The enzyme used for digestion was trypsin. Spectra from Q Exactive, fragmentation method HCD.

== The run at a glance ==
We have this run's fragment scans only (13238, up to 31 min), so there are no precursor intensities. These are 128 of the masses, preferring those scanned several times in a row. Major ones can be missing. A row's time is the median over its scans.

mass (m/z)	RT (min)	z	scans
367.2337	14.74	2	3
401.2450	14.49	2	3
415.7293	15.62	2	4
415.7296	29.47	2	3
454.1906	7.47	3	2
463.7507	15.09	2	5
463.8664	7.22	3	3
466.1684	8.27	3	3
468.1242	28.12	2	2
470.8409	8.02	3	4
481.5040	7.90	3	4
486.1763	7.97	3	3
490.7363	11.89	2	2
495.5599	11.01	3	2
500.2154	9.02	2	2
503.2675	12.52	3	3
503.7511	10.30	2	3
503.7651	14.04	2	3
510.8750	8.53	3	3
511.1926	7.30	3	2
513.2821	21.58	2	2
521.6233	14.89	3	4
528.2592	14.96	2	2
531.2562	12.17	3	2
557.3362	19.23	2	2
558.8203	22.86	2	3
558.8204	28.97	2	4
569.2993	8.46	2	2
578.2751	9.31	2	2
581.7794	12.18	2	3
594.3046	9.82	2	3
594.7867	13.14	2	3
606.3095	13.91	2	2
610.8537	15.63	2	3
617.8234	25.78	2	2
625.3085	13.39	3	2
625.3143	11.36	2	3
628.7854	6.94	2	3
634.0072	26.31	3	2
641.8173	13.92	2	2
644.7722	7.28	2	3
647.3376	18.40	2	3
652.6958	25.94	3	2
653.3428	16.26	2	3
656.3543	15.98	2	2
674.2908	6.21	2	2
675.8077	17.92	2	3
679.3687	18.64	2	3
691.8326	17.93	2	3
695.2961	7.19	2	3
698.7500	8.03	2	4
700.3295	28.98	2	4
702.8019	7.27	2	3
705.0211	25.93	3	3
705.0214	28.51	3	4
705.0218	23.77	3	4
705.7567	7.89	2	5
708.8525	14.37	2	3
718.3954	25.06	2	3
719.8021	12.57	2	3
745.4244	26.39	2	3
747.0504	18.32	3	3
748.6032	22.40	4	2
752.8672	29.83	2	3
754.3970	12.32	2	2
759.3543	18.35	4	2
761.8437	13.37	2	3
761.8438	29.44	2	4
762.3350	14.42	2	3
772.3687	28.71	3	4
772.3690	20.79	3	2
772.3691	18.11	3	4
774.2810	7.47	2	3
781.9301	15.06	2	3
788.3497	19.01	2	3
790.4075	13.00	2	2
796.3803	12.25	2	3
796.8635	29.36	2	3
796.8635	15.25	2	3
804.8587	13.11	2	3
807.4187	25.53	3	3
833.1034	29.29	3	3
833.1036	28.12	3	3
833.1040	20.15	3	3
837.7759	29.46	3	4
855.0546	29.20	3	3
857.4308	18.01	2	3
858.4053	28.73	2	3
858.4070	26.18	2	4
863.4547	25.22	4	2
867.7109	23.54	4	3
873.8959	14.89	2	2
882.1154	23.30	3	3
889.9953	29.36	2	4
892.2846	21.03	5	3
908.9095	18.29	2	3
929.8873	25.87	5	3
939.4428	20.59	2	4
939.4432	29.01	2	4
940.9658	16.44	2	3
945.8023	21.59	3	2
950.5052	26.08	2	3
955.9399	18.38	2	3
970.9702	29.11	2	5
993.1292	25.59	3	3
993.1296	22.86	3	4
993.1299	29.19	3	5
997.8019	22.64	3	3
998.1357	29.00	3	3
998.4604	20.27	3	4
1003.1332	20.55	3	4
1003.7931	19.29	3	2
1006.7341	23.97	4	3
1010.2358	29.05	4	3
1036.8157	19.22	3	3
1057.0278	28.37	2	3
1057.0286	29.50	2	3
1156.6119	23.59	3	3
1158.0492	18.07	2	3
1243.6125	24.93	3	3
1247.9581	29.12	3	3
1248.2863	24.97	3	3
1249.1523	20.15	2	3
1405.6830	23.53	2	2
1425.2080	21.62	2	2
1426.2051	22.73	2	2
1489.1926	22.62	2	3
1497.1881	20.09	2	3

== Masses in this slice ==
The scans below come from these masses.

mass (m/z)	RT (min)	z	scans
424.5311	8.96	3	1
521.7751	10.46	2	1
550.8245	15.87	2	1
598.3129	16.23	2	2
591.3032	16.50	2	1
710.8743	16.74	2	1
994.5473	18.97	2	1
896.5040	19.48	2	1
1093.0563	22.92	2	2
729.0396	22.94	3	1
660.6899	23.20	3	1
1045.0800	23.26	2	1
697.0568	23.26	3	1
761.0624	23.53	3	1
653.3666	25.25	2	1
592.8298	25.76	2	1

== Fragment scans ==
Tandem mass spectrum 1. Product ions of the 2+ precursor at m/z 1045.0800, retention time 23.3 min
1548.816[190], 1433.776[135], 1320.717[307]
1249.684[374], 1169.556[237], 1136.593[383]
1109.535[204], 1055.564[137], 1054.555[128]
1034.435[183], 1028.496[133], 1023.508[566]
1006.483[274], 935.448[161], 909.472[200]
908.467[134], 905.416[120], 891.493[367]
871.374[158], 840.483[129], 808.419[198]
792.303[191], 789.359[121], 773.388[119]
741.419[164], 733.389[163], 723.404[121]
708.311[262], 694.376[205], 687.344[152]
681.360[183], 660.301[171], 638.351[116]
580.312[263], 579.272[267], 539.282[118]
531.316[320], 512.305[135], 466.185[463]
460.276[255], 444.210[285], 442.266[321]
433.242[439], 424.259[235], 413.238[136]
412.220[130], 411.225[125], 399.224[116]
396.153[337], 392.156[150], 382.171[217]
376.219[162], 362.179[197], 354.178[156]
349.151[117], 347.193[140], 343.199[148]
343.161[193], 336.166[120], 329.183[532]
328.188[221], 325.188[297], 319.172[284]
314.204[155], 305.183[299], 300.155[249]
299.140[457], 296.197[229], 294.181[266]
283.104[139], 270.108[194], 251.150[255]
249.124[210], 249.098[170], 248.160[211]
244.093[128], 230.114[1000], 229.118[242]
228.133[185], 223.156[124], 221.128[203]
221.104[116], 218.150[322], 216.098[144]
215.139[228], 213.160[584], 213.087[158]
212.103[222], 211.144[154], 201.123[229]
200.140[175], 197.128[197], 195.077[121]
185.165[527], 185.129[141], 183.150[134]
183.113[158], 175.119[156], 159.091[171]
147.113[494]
Rank 1: VLTQVDLALINTNYALEAK (confidence 99%)
Annotated peaks:
147.113 y1 +K
218.150 y2 +A
347.193 y3 +E
460.276 y4 +L
531.316 y5 +A
694.376 y6 +Y
808.419 y7 +N
909.472 y8 +T
1023.508 y9 +N
1136.593 y10 +I
1249.684 y11 +L
1320.717 y12 +A
1548.816 y14 +DL
213.160 b2 +VL
314.204 b3 +T
442.266 b4 +Q
840.483 b8
200.140 y2-H2O
201.123 y2-NH3
329.183 y3-H2O
1006.483 y9-NH3
296.197 b3-H2O
424.259 b4-H2O
638.351 b6-H2O
185.165 a2
300.155 int. DLA
325.188 int. LTQ-H2O
328.188 int. VDL
343.161 int. QVD
343.199 int. LTQ
349.151 int. NYA
399.224 int. VDLA
413.238 int. DLAL
444.210 int. TQVD

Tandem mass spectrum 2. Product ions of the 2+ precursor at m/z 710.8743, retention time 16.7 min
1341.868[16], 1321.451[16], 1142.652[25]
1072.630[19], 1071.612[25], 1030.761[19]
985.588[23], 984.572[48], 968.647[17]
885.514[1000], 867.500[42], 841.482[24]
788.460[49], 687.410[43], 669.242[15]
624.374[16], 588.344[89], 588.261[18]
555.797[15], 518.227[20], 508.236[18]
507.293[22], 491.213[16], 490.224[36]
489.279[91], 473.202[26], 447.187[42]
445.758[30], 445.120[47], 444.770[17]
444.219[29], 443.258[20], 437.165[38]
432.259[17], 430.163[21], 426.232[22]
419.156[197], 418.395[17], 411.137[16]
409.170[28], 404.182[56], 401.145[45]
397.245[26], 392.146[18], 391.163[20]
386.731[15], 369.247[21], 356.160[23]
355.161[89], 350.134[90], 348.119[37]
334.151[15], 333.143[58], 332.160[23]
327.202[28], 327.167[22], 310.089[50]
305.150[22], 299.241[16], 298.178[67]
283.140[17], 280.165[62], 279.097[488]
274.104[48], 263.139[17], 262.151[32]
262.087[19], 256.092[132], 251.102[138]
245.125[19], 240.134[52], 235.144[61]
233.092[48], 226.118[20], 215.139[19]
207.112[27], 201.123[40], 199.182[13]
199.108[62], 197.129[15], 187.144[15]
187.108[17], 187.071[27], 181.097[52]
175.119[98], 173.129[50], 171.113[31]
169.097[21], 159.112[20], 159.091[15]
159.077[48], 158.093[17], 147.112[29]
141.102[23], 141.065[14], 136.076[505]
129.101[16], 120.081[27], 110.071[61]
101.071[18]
Rank 1: YDASVPTVVGAVSR (confidence 99%)
Annotated peaks:
175.119 y1 +R
262.151 y2 +S
432.259 y4 +AV
489.279 y5 +G
588.344 y6 +V
687.410 y7 +V
788.460 y8 +T
885.514 y9 +P
443.258 y9++
984.572 y10 +V
1071.612 y11 +S
1142.652 y12 +A
279.097 b2 +YD
350.134 b3 +A
437.165 b4 +S
158.093 y1-NH3
245.125 y2-NH3
867.500 y9-H2O
419.156 b4-H2O
518.227 b5-H2O
251.102 a2
409.170 a4
141.065 int. AS-H2O
159.077 int. AS
159.112 int. SV-CO
169.097 int. SV-H2O
171.113 int. AV
173.129 int. TV-CO
181.097 int. PT-H2O
187.071 int. DA
187.108 int. SV
197.129 int. VP
199.108 int. PT
201.123 int. TV
256.092 int. DAS-H2O
274.104 int. DAS
327.202 int. VVGA
397.245 int. VPTV
136.076 Y immonium

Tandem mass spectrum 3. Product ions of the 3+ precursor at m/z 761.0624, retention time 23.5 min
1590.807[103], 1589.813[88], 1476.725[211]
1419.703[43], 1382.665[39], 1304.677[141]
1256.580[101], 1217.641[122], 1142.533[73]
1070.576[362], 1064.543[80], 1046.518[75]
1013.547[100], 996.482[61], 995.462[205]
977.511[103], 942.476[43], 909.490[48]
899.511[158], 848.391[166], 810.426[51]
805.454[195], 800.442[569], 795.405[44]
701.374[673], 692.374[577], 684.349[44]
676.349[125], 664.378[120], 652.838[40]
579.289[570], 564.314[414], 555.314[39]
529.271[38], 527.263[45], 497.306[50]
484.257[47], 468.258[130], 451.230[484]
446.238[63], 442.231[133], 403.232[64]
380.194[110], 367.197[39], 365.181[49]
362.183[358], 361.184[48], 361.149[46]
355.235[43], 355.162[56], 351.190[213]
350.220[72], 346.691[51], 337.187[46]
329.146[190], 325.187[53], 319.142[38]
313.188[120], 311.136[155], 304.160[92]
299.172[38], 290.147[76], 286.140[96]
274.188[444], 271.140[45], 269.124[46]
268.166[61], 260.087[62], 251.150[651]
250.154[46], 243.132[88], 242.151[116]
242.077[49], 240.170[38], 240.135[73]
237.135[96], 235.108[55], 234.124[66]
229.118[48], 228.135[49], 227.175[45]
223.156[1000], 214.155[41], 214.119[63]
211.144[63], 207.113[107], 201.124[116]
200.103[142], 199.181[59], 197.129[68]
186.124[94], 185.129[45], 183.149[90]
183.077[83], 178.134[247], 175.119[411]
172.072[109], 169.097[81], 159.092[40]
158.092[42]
Rank 1: HIEAQILGDSFGNVVHLFER (confidence 99%)
Annotated peaks:
175.119 y1 +R
304.160 y2 +E
564.314 y4 +LF
701.374 y5 +H
351.190 y5++
800.442 y6 +V
899.511 y7 +V
1013.547 y8 +N
1070.576 y9 +G
1217.641 y10 +F
1304.677 y11 +S
652.838 y11++
1419.703 y12 +D
1476.725 y13 +G
1589.813 y14 +L
795.405 y14++
251.150 b2 +HI
380.194 b3 +E
451.230 b4 +A
579.289 b5 +Q
290.147 b5++
692.374 b6 +I
346.691 b6++
805.454 b7 +L
403.232 b7++
977.511 b9 +GD
1064.543 b10 +S
1382.665 b13 +FGN
158.092 y1-NH3
684.349 y5-NH3
362.183 b3-H2O
1046.518 b10-H2O
223.156 a2
664.378 a6
172.072 int. GN
186.124 int. NV-CO
199.181 int. IL-CO
200.103 int. AQ
207.113 int. SF-CO
214.119 int. NV
214.155 int. QI-CO
227.175 int. IL
235.108 int. SF
237.135 int. VH
242.077 int. GDS-H2O
242.151 int. QI
243.132 int. IE
260.087 int. GDS
271.140 int. GNV
286.140 int. LGD
311.136 int. EAQ-H2O
313.188 int. AQI
319.142 int. FGN
329.146 int. EAQ
350.220 int. VHL
355.235 int. QIL
442.231 int. IEAQ
527.263 int. HLFE
1590.807 y14 iso1

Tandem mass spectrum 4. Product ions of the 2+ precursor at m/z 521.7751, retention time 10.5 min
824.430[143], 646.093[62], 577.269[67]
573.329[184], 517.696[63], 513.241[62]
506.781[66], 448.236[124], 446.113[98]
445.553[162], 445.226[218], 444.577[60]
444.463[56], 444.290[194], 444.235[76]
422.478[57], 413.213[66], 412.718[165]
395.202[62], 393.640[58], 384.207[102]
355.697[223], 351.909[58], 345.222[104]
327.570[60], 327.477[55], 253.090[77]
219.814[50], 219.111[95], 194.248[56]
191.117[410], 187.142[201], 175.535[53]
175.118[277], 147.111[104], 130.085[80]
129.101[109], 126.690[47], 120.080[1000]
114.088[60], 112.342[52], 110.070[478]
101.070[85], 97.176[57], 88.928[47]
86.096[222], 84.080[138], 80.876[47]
Rank 1: FAGGHEVGIR (confidence 99%)
Annotated peaks:
175.118 y1 +R
345.222 y3 +GI
444.290 y4 +V
573.329 y5 +E
355.697 y6++ +H
384.207 y7++ +G
824.430 y8 +G
412.718 y8++
448.236 y9++ +A
219.111 b2 +FA
191.117 a2
86.096 L/I immonium
110.070 H immonium
120.080 F immonium

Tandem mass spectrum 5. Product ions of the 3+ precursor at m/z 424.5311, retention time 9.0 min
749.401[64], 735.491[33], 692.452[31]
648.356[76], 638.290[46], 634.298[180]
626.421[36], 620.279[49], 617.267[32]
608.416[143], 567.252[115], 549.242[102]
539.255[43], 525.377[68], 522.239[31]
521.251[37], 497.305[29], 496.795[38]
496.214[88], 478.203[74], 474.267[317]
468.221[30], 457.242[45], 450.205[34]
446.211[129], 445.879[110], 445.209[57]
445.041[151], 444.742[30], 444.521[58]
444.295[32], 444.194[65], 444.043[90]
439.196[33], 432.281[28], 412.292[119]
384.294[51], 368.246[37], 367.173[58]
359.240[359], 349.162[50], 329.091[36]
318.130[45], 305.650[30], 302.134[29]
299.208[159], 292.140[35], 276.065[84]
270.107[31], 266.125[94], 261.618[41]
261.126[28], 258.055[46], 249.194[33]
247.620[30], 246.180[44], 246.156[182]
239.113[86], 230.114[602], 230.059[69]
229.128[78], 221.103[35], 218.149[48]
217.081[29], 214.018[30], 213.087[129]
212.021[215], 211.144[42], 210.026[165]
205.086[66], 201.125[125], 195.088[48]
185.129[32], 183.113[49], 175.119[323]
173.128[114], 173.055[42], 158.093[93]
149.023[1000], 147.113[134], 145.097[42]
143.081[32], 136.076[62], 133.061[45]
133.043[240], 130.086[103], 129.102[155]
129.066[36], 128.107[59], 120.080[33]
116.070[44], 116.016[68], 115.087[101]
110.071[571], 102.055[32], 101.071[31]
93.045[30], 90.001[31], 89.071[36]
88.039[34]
Rank 1: AGHTEAAC[+57.0215]DLAR (confidence 99%)
Annotated peaks:
175.119 y1 +R
246.156 y2 +A
359.240 y3 +L
474.267 y4 +D
634.298 y5 +C[+57.0215]
129.066 b2 +AG
266.125 b3 +H
367.173 b4 +T
496.214 b5 +E
567.252 b6 +A
638.290 b7 +A
549.242 b11++
158.093 y1-NH3
229.128 y2-NH3
457.242 y4-NH3
617.267 y5-NH3
349.162 b4-H2O
478.203 b5-H2O
620.279 b7-H2O
101.071 a2
468.221 a5
539.255 a6
302.134 int. TEA
439.196 int. HTEA
88.039 D immonium
102.055 E immonium
110.071 H immonium
133.043 C(cam) immonium

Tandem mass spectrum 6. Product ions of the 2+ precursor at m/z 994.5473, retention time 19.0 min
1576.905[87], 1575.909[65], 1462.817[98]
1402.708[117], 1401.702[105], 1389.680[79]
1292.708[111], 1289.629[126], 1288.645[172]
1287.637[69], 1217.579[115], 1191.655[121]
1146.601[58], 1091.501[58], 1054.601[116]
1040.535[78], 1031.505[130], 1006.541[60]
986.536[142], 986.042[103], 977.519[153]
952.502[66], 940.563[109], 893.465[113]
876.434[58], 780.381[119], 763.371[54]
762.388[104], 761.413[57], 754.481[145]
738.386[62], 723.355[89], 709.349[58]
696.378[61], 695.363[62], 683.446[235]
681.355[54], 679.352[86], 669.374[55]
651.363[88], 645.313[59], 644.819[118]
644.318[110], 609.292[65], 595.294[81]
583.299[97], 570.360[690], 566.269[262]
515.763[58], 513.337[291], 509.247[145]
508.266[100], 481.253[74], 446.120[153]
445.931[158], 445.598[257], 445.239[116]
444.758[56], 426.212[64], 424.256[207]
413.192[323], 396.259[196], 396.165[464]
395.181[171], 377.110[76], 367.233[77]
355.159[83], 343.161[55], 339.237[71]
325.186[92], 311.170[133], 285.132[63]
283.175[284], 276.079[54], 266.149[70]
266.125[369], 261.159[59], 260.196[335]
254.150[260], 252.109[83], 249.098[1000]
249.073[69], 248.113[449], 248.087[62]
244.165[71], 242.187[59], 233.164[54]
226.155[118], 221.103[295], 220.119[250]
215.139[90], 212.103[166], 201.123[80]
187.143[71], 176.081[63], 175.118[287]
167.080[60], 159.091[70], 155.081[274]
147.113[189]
Rank 1: QHFLGLTHNWAIGPGVLK (confidence 99%)
Annotated peaks:
147.113 y1 +K
260.196 y2 +L
513.337 y5 +PGV
570.360 y6 +G
683.446 y7 +I
754.481 y8 +A
940.563 y9 +W
1054.601 y10 +N
1191.655 y11 +H
1292.708 y12 +T
1462.817 y14 +GL
1575.909 y15 +L
266.125 b2 +QH
413.192 b3 +F
583.299 b5 +LG
696.378 b6 +L
738.386 b13++
242.187 y2-H2O
248.113 b2-H2O
249.098 b2-NH3
395.181 b3-H2O
396.165 b3-NH3
508.266 b4-H2O
509.247 b4-NH3
566.269 b5-NH3
679.352 b6-NH3
1031.505 b9-NH3
515.763 b9-H2O++
1217.579 b10-NH3
609.292 b10-NH3++
1287.637 b11-H2O
644.318 b11-H2O++
644.819 b11-NH3++
1401.702 b12-NH3
986.042 p-NH3++
155.081 int. GP
187.143 int. LT-CO
212.103 int. GPG
215.139 int. LT
233.164 int. FL-CO
252.109 int. HN
254.150 int. PGV
261.159 int. FL
285.132 int. HF
311.170 int. GPGV
325.186 int. IGPG
367.233 int. PGVL
159.091 W immonium
986.536 p-NH3++ iso1
1402.708 b12-NH3 iso1
1576.905 y15 iso1

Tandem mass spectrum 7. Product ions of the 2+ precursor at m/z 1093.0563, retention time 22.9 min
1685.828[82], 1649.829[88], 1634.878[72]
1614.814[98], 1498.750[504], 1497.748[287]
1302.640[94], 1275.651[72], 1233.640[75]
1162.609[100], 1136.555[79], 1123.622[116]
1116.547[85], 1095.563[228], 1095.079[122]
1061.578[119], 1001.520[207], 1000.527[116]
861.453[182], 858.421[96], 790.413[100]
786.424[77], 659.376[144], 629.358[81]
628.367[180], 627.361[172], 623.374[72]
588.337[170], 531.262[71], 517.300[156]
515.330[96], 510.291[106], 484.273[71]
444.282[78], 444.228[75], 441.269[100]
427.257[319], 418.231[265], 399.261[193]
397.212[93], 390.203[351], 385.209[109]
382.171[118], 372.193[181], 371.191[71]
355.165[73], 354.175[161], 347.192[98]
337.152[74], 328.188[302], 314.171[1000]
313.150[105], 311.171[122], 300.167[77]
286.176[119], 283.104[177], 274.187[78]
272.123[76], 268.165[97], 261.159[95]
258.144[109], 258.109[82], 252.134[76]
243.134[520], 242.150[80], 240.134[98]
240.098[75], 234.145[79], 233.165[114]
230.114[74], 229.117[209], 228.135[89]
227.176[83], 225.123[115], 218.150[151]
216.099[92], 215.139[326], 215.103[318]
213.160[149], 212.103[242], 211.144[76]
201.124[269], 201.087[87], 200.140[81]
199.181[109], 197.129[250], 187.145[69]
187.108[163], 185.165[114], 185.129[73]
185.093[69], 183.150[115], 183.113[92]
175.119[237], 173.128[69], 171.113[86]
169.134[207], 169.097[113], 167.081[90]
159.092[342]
Rank 1: ELFLWPVNADSQGTPQQVR (confidence 90%)
Annotated peaks:
175.119 y1 +R
274.187 y2 +V
627.361 y5 +PQQ
1000.527 y9
243.134 b2 +EL
390.203 b3 +F
786.424 b6 +LWP
225.123 b2-H2O
372.193 b3-H2O
215.139 a2
159.092 W immonium

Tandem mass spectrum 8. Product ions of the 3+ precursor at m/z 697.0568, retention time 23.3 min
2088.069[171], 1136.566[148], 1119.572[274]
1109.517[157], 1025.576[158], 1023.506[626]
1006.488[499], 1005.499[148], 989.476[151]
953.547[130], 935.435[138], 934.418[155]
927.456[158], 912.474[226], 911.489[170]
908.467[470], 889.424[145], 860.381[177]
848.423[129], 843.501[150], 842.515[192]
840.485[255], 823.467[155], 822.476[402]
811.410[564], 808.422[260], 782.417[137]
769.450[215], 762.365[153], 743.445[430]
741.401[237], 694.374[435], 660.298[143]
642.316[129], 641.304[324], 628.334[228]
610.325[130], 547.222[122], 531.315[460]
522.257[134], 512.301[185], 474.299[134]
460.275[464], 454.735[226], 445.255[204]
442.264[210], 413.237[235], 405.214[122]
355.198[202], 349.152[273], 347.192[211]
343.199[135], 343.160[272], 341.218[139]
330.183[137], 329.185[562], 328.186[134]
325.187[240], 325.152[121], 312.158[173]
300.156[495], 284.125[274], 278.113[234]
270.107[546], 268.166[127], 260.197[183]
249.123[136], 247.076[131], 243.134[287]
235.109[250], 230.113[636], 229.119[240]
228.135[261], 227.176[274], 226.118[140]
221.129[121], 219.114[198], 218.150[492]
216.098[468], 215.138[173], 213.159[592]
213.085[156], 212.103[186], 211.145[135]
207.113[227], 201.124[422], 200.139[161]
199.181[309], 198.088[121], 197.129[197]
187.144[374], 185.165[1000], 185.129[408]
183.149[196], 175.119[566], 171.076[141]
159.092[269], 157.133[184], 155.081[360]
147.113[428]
The same neutral mass as scan 1, in a different charge state and at about the same time. Shared peaks include that scan's y1, y2, y3, y4, y5, y6, y7 and y9.
Rank 1: VLTQVDLALINTNYALEAK (confidence 98%)
Annotated peaks:
147.113 y1 +K
218.150 y2 +A
347.192 y3 +E
460.275 y4 +L
531.315 y5 +A
694.374 y6 +Y
808.422 y7 +N
1023.506 y9 +NT
213.159 b2 +VL
442.264 b4 +TQ
769.450 b7 +VDL
840.485 b8 +A
200.139 y2-H2O
201.124 y2-NH3
329.185 y3-H2O
1005.499 y9-H2O
1006.488 y9-NH3
1119.572 y10-NH3
822.476 b8-H2O
823.467 b8-NH3
185.165 a2
300.156 int. DLA
325.187 int. LTQ-H2O
328.186 int. VDL
341.218 int. LIN
343.160 int. QVD
343.199 int. LTQ
349.152 int. NYA
413.237 int. DLAL

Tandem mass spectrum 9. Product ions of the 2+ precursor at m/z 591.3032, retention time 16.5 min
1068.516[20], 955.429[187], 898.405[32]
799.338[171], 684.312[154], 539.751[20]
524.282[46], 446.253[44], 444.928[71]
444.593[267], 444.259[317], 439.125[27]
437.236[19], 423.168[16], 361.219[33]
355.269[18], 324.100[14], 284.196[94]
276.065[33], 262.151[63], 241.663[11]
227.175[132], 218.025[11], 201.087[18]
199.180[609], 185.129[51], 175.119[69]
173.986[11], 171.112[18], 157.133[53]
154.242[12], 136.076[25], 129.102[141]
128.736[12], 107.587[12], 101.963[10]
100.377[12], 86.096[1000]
Rank 1: LLGVDC[+57.0215]YVSR (confidence 99%)
Annotated peaks:
175.119 y1 +R
262.151 y2 +S
361.219 y3 +V
524.282 y4 +Y
684.312 y5 +C[+57.0215]
799.338 y6 +D
898.405 y7 +V
955.429 y8 +G
1068.516 y9 +L
227.175 b2 +LL
284.196 b3 +G
199.180 a2
171.112 int. LG
276.065 int. DC[+57.0215]
324.100 int. C[+57.0215]Y
423.168 int. C[+57.0215]YV
439.125 int. DC[+57.0215]Y
86.096 L/I immonium
136.076 Y immonium

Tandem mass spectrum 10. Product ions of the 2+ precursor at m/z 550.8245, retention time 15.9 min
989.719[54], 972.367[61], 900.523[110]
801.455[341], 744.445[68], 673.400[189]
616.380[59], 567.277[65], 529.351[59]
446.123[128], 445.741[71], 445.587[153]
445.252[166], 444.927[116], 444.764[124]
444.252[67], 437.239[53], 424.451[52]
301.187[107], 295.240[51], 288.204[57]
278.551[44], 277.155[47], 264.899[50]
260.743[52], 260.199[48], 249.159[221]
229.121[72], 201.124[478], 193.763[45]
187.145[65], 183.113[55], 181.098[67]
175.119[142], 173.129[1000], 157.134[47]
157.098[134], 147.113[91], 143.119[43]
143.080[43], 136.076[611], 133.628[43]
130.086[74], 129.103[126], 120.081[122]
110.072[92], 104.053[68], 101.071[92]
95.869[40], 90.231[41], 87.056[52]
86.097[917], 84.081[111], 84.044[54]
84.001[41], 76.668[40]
Rank 1: SIVGAGSQILR (confidence 99%)
Annotated peaks:
175.119 y1 +R
288.204 y2 +L
529.351 y4 +QI
616.380 y5 +S
673.400 y6 +G
744.445 y7 +A
801.455 y8 +G
900.523 y9 +V
201.124 b2 +SI
183.113 b2-H2O
173.129 a2
129.103 int. VG-CO
157.098 int. VG
84.044 Q-NH3 immonium
86.097 L/I immonium
101.071 Q immonium

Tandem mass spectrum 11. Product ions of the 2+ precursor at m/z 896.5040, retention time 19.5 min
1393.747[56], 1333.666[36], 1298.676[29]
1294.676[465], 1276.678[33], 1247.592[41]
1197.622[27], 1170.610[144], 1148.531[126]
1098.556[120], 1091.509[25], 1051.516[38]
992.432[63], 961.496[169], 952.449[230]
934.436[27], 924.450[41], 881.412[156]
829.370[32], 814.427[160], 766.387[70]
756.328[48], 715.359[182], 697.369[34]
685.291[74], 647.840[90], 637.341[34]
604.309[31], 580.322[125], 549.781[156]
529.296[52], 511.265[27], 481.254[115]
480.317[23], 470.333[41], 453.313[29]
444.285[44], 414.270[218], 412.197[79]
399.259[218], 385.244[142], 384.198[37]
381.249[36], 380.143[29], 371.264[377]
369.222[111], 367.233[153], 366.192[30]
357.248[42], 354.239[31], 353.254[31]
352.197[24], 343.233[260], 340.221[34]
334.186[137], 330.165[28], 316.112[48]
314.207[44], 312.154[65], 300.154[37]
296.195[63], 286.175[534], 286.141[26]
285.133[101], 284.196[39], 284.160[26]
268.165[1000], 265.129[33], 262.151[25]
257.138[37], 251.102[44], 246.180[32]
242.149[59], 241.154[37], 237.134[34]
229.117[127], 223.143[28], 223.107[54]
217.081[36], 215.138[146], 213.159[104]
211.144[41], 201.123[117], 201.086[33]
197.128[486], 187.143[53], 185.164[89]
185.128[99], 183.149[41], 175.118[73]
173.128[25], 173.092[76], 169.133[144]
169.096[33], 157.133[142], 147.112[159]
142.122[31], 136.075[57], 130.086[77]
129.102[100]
Rank 1: LTAIVPVHFVGEDAPVK (confidence 99%)
Annotated peaks:
147.112 y1 +K
246.180 y2 +V
343.233 y3 +P
414.270 y4 +A
529.296 y5 +D
715.359 y7 +GE
814.427 y8 +V
961.496 y9 +F
481.254 y9++
1098.556 y10 +H
549.781 y10++
1197.622 y11 +V
1294.676 y12 +P
647.840 y12++
1393.747 y13 +V
697.369 y13++
215.138 b2 +LT
286.175 b3 +A
399.259 b4 +I
129.102 y1-H2O
130.086 y1-NH3
197.128 b2-H2O
268.165 b3-H2O
381.249 b4-H2O
480.317 b5-H2O
187.143 a2
371.264 a4
157.133 int. AI-CO
169.096 int. AP
173.092 int. TA
185.128 int. AI
185.164 int. IV-CO
213.159 int. IV
237.134 int. VH
257.138 int. HF-CO
284.196 int. AIV
285.133 int. HF
286.141 int. VGE
296.195 int. VPV
316.112 int. EDA
334.186 int. PVH
384.198 int. VHF
385.244 int. TAIV
580.322 int. PVHFV
637.341 int. PVHFVG

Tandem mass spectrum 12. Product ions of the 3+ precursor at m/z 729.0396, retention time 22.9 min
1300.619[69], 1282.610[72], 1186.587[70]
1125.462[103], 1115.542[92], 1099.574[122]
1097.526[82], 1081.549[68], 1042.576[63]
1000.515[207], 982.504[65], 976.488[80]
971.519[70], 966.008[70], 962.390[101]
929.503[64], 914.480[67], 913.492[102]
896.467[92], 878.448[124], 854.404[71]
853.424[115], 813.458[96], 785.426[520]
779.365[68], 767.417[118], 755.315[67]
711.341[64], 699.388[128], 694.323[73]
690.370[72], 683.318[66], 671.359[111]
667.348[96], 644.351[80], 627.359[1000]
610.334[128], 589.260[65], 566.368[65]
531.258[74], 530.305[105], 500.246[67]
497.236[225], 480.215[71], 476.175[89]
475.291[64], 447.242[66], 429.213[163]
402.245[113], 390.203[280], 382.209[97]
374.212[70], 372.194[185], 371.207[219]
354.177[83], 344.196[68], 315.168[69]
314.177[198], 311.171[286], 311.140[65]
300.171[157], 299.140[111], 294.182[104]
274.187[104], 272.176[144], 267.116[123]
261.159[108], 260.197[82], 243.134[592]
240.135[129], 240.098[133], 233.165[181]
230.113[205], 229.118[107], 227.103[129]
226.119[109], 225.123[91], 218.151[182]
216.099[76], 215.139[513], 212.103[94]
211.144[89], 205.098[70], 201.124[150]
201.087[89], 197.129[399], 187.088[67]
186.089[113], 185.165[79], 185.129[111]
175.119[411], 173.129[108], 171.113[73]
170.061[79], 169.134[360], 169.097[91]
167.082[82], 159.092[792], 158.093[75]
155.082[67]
The same neutral mass as scan 7, at another charge and at about the same time. Recurring here: that scan's b2, b3, y1, y2, y5 and y9.
Rank 1: ELFLWPVNADSQGTPQQVR (confidence 99%)
Annotated peaks:
175.119 y1 +R
274.187 y2 +V
402.245 y3 +Q
530.305 y4 +Q
627.359 y5 +P
785.426 y7 +GT
913.492 y8 +Q
1000.515 y9 +S
1115.542 y10 +D
1186.587 y11 +A
1300.619 y12 +N
243.134 b2 +EL
390.203 b3 +F
158.093 y1-NH3
610.334 y5-NH3
767.417 y7-H2O
896.467 y8-NH3
1097.526 y10-H2O
1282.610 y12-H2O
225.123 b2-H2O
372.194 b3-H2O
671.359 b5-H2O
982.504 b8-NH3
215.139 a2
169.134 int. PV-CO
186.089 int. NA
197.129 int. PV
216.099 int. SQ
226.119 int. PQ
233.165 int. LF-CO
261.159 int. LF
272.176 int. LW-CO
300.171 int. LW
311.171 int. PVN
354.177 int. PQQ
382.209 int. PVNA
447.242 int. FLW
497.236 int. PVNAD
159.092 W immonium

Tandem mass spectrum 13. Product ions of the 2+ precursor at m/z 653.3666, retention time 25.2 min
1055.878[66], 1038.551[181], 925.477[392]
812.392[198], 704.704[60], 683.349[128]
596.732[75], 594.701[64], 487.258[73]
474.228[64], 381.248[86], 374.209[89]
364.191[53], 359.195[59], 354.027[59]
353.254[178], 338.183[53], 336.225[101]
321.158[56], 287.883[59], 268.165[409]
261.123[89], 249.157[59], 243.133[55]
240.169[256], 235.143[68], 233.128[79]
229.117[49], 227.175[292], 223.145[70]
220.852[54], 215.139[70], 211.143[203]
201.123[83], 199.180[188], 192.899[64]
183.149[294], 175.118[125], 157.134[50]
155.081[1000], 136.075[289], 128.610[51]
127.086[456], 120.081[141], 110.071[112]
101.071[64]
Rank 1: GPIILEMLTYR (confidence 99%)
Annotated peaks:
175.118 y1 +R
338.183 y2 +Y
683.349 y5 +MLT
812.392 y6 +E
925.477 y7 +L
1038.551 y8 +I
155.081 b2 +GP
268.165 b3 +I
381.248 b4 +I
321.158 y2-NH3
127.086 a2
240.169 a3
353.254 a4
183.149 int. PI-CO
199.180 int. II-CO
211.143 int. PI
215.139 int. LT
227.175 int. II
243.133 int. LE
487.258 int. ILEM
136.075 Y immonium

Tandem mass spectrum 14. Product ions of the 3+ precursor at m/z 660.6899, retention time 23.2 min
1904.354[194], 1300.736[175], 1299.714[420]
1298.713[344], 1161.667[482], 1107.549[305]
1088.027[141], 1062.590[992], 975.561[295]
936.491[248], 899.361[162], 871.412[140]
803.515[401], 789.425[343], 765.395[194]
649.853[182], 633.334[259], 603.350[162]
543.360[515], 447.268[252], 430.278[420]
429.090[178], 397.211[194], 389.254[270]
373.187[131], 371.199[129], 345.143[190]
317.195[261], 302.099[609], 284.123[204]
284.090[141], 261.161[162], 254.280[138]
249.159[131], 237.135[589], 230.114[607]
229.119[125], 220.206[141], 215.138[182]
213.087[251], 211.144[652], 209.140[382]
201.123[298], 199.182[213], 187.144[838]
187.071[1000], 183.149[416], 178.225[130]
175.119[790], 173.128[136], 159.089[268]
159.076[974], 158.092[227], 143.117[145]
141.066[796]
Rank 1: GEDAPLVHVSGDFLLIAAR (confidence 99%)
Annotated peaks:
175.119 y1 +R
317.195 y3 +AA
430.278 y4 +I
543.360 y5 +L
803.515 y7 +FL
975.561 y9 +GD
1062.590 y10 +S
1161.667 y11 +V
1298.713 y12 +H
649.853 y12++
187.071 b2 +GE
302.099 b3 +D
158.092 y1-NH3
284.090 b3-H2O
159.076 a2
183.149 int. PL-CO
209.140 int. VH-CO
211.144 int. PL
237.135 int. VH
261.161 int. FL
284.123 int. DAP
397.211 int. DAPL
447.268 int. PLVH
1299.714 y12 iso1

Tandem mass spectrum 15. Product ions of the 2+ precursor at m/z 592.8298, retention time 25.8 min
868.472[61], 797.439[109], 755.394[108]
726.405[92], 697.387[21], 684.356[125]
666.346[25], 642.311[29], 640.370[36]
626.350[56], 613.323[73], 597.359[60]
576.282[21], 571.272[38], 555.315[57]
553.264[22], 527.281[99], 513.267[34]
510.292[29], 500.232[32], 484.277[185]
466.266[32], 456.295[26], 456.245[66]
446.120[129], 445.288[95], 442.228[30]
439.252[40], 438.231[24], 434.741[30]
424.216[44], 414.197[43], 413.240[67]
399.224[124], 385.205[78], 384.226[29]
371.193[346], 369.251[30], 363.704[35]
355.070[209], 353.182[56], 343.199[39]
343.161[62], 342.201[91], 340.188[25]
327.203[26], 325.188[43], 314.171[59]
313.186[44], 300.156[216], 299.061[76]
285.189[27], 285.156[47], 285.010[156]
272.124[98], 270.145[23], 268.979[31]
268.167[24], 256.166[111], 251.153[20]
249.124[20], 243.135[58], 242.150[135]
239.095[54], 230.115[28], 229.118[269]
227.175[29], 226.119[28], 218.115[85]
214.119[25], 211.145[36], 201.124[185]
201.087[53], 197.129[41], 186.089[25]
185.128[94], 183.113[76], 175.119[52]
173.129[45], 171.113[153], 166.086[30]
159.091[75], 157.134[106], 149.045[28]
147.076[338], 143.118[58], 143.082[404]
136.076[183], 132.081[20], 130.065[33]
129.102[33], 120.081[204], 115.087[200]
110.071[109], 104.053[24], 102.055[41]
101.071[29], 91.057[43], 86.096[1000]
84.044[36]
Rank 1: IDIAAIEAAVAAG (confidence 99%)
Annotated peaks:
147.076 y2 +AG
218.115 y3 +A
229.118 b2 +ID
342.201 b3 +I
413.240 b4 +A
484.277 b5 +A
597.359 b6 +I
726.405 b7 +E
797.439 b8 +A
868.472 b9 +A
466.266 b5-H2O
201.124 a2
242.150 int. AAV
256.166 int. IAA
272.124 int. EAA
300.156 int. DIA
313.186 int. AAVA
314.171 int. AIE
369.251 int. IAAI
371.193 int. DIAA
385.205 int. AAIE
84.044 E-H2O immonium
86.096 L/I immonium
102.055 E immonium

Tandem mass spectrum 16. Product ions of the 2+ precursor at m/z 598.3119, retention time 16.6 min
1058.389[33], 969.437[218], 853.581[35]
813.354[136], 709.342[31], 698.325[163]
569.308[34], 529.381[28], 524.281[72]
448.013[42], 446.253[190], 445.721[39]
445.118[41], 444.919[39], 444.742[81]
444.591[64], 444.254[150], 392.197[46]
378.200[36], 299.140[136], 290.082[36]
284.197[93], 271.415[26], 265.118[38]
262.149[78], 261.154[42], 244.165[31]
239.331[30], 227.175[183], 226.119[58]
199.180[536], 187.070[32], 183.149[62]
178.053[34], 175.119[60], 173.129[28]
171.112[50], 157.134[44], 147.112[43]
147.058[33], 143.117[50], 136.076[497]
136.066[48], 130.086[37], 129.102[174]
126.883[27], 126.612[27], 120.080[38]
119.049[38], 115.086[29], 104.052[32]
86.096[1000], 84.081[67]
Against scan 9, the neutral mass is about 14.02 Da heavier. Recurring here: that scan's b2, b3, y1, y2 and y4. Moved by the same mass: scan 9's y5 to 698.325, y6 to 813.354, y8 to 969.437.
Rank 1: LLGVDC[+71.0371]YVSR (confidence 90%)
Annotated peaks:
175.119 y1 +R
262.149 y2 +S
524.281 y4 +YV
698.325 y5 +C[+71.0371]
813.354 y6 +D
969.437 y8 +GV
227.175 b2 +LL
284.197 b3 +G
199.180 a2
143.117 int. LG-CO
171.112 int. LG
290.082 int. DC[+71.0371]
86.096 L/I immonium
136.076 Y immonium

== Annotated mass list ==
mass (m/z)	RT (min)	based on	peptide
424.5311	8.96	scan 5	AGHTEAAC[+57.0215]DLAR
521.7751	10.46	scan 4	FAGGHEVGIR
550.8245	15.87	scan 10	SIVGAGSQILR
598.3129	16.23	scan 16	LLGVDC[+71.0371]YVSR
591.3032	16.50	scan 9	LLGVDC[+57.0215]YVSR
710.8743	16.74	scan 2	YDASVPTVVGAVSR
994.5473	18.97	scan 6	QHFLGLTHNWAIGPGVLK
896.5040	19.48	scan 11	LTAIVPVHFVGEDAPVK
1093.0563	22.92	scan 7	ELFLWPVNADSQGTPQQVR
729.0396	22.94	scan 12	ELFLWPVNADSQGTPQQVR
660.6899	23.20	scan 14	GEDAPLVHVSGDFLLIAAR
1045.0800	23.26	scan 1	VLTQVDLALINTNYALEAK
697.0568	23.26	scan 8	VLTQVDLALINTNYALEAK
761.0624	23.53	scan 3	HIEAQILGDSFGNVVHLFER
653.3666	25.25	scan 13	GPIILEMLTYR
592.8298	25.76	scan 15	IDIAAIEAAVAAG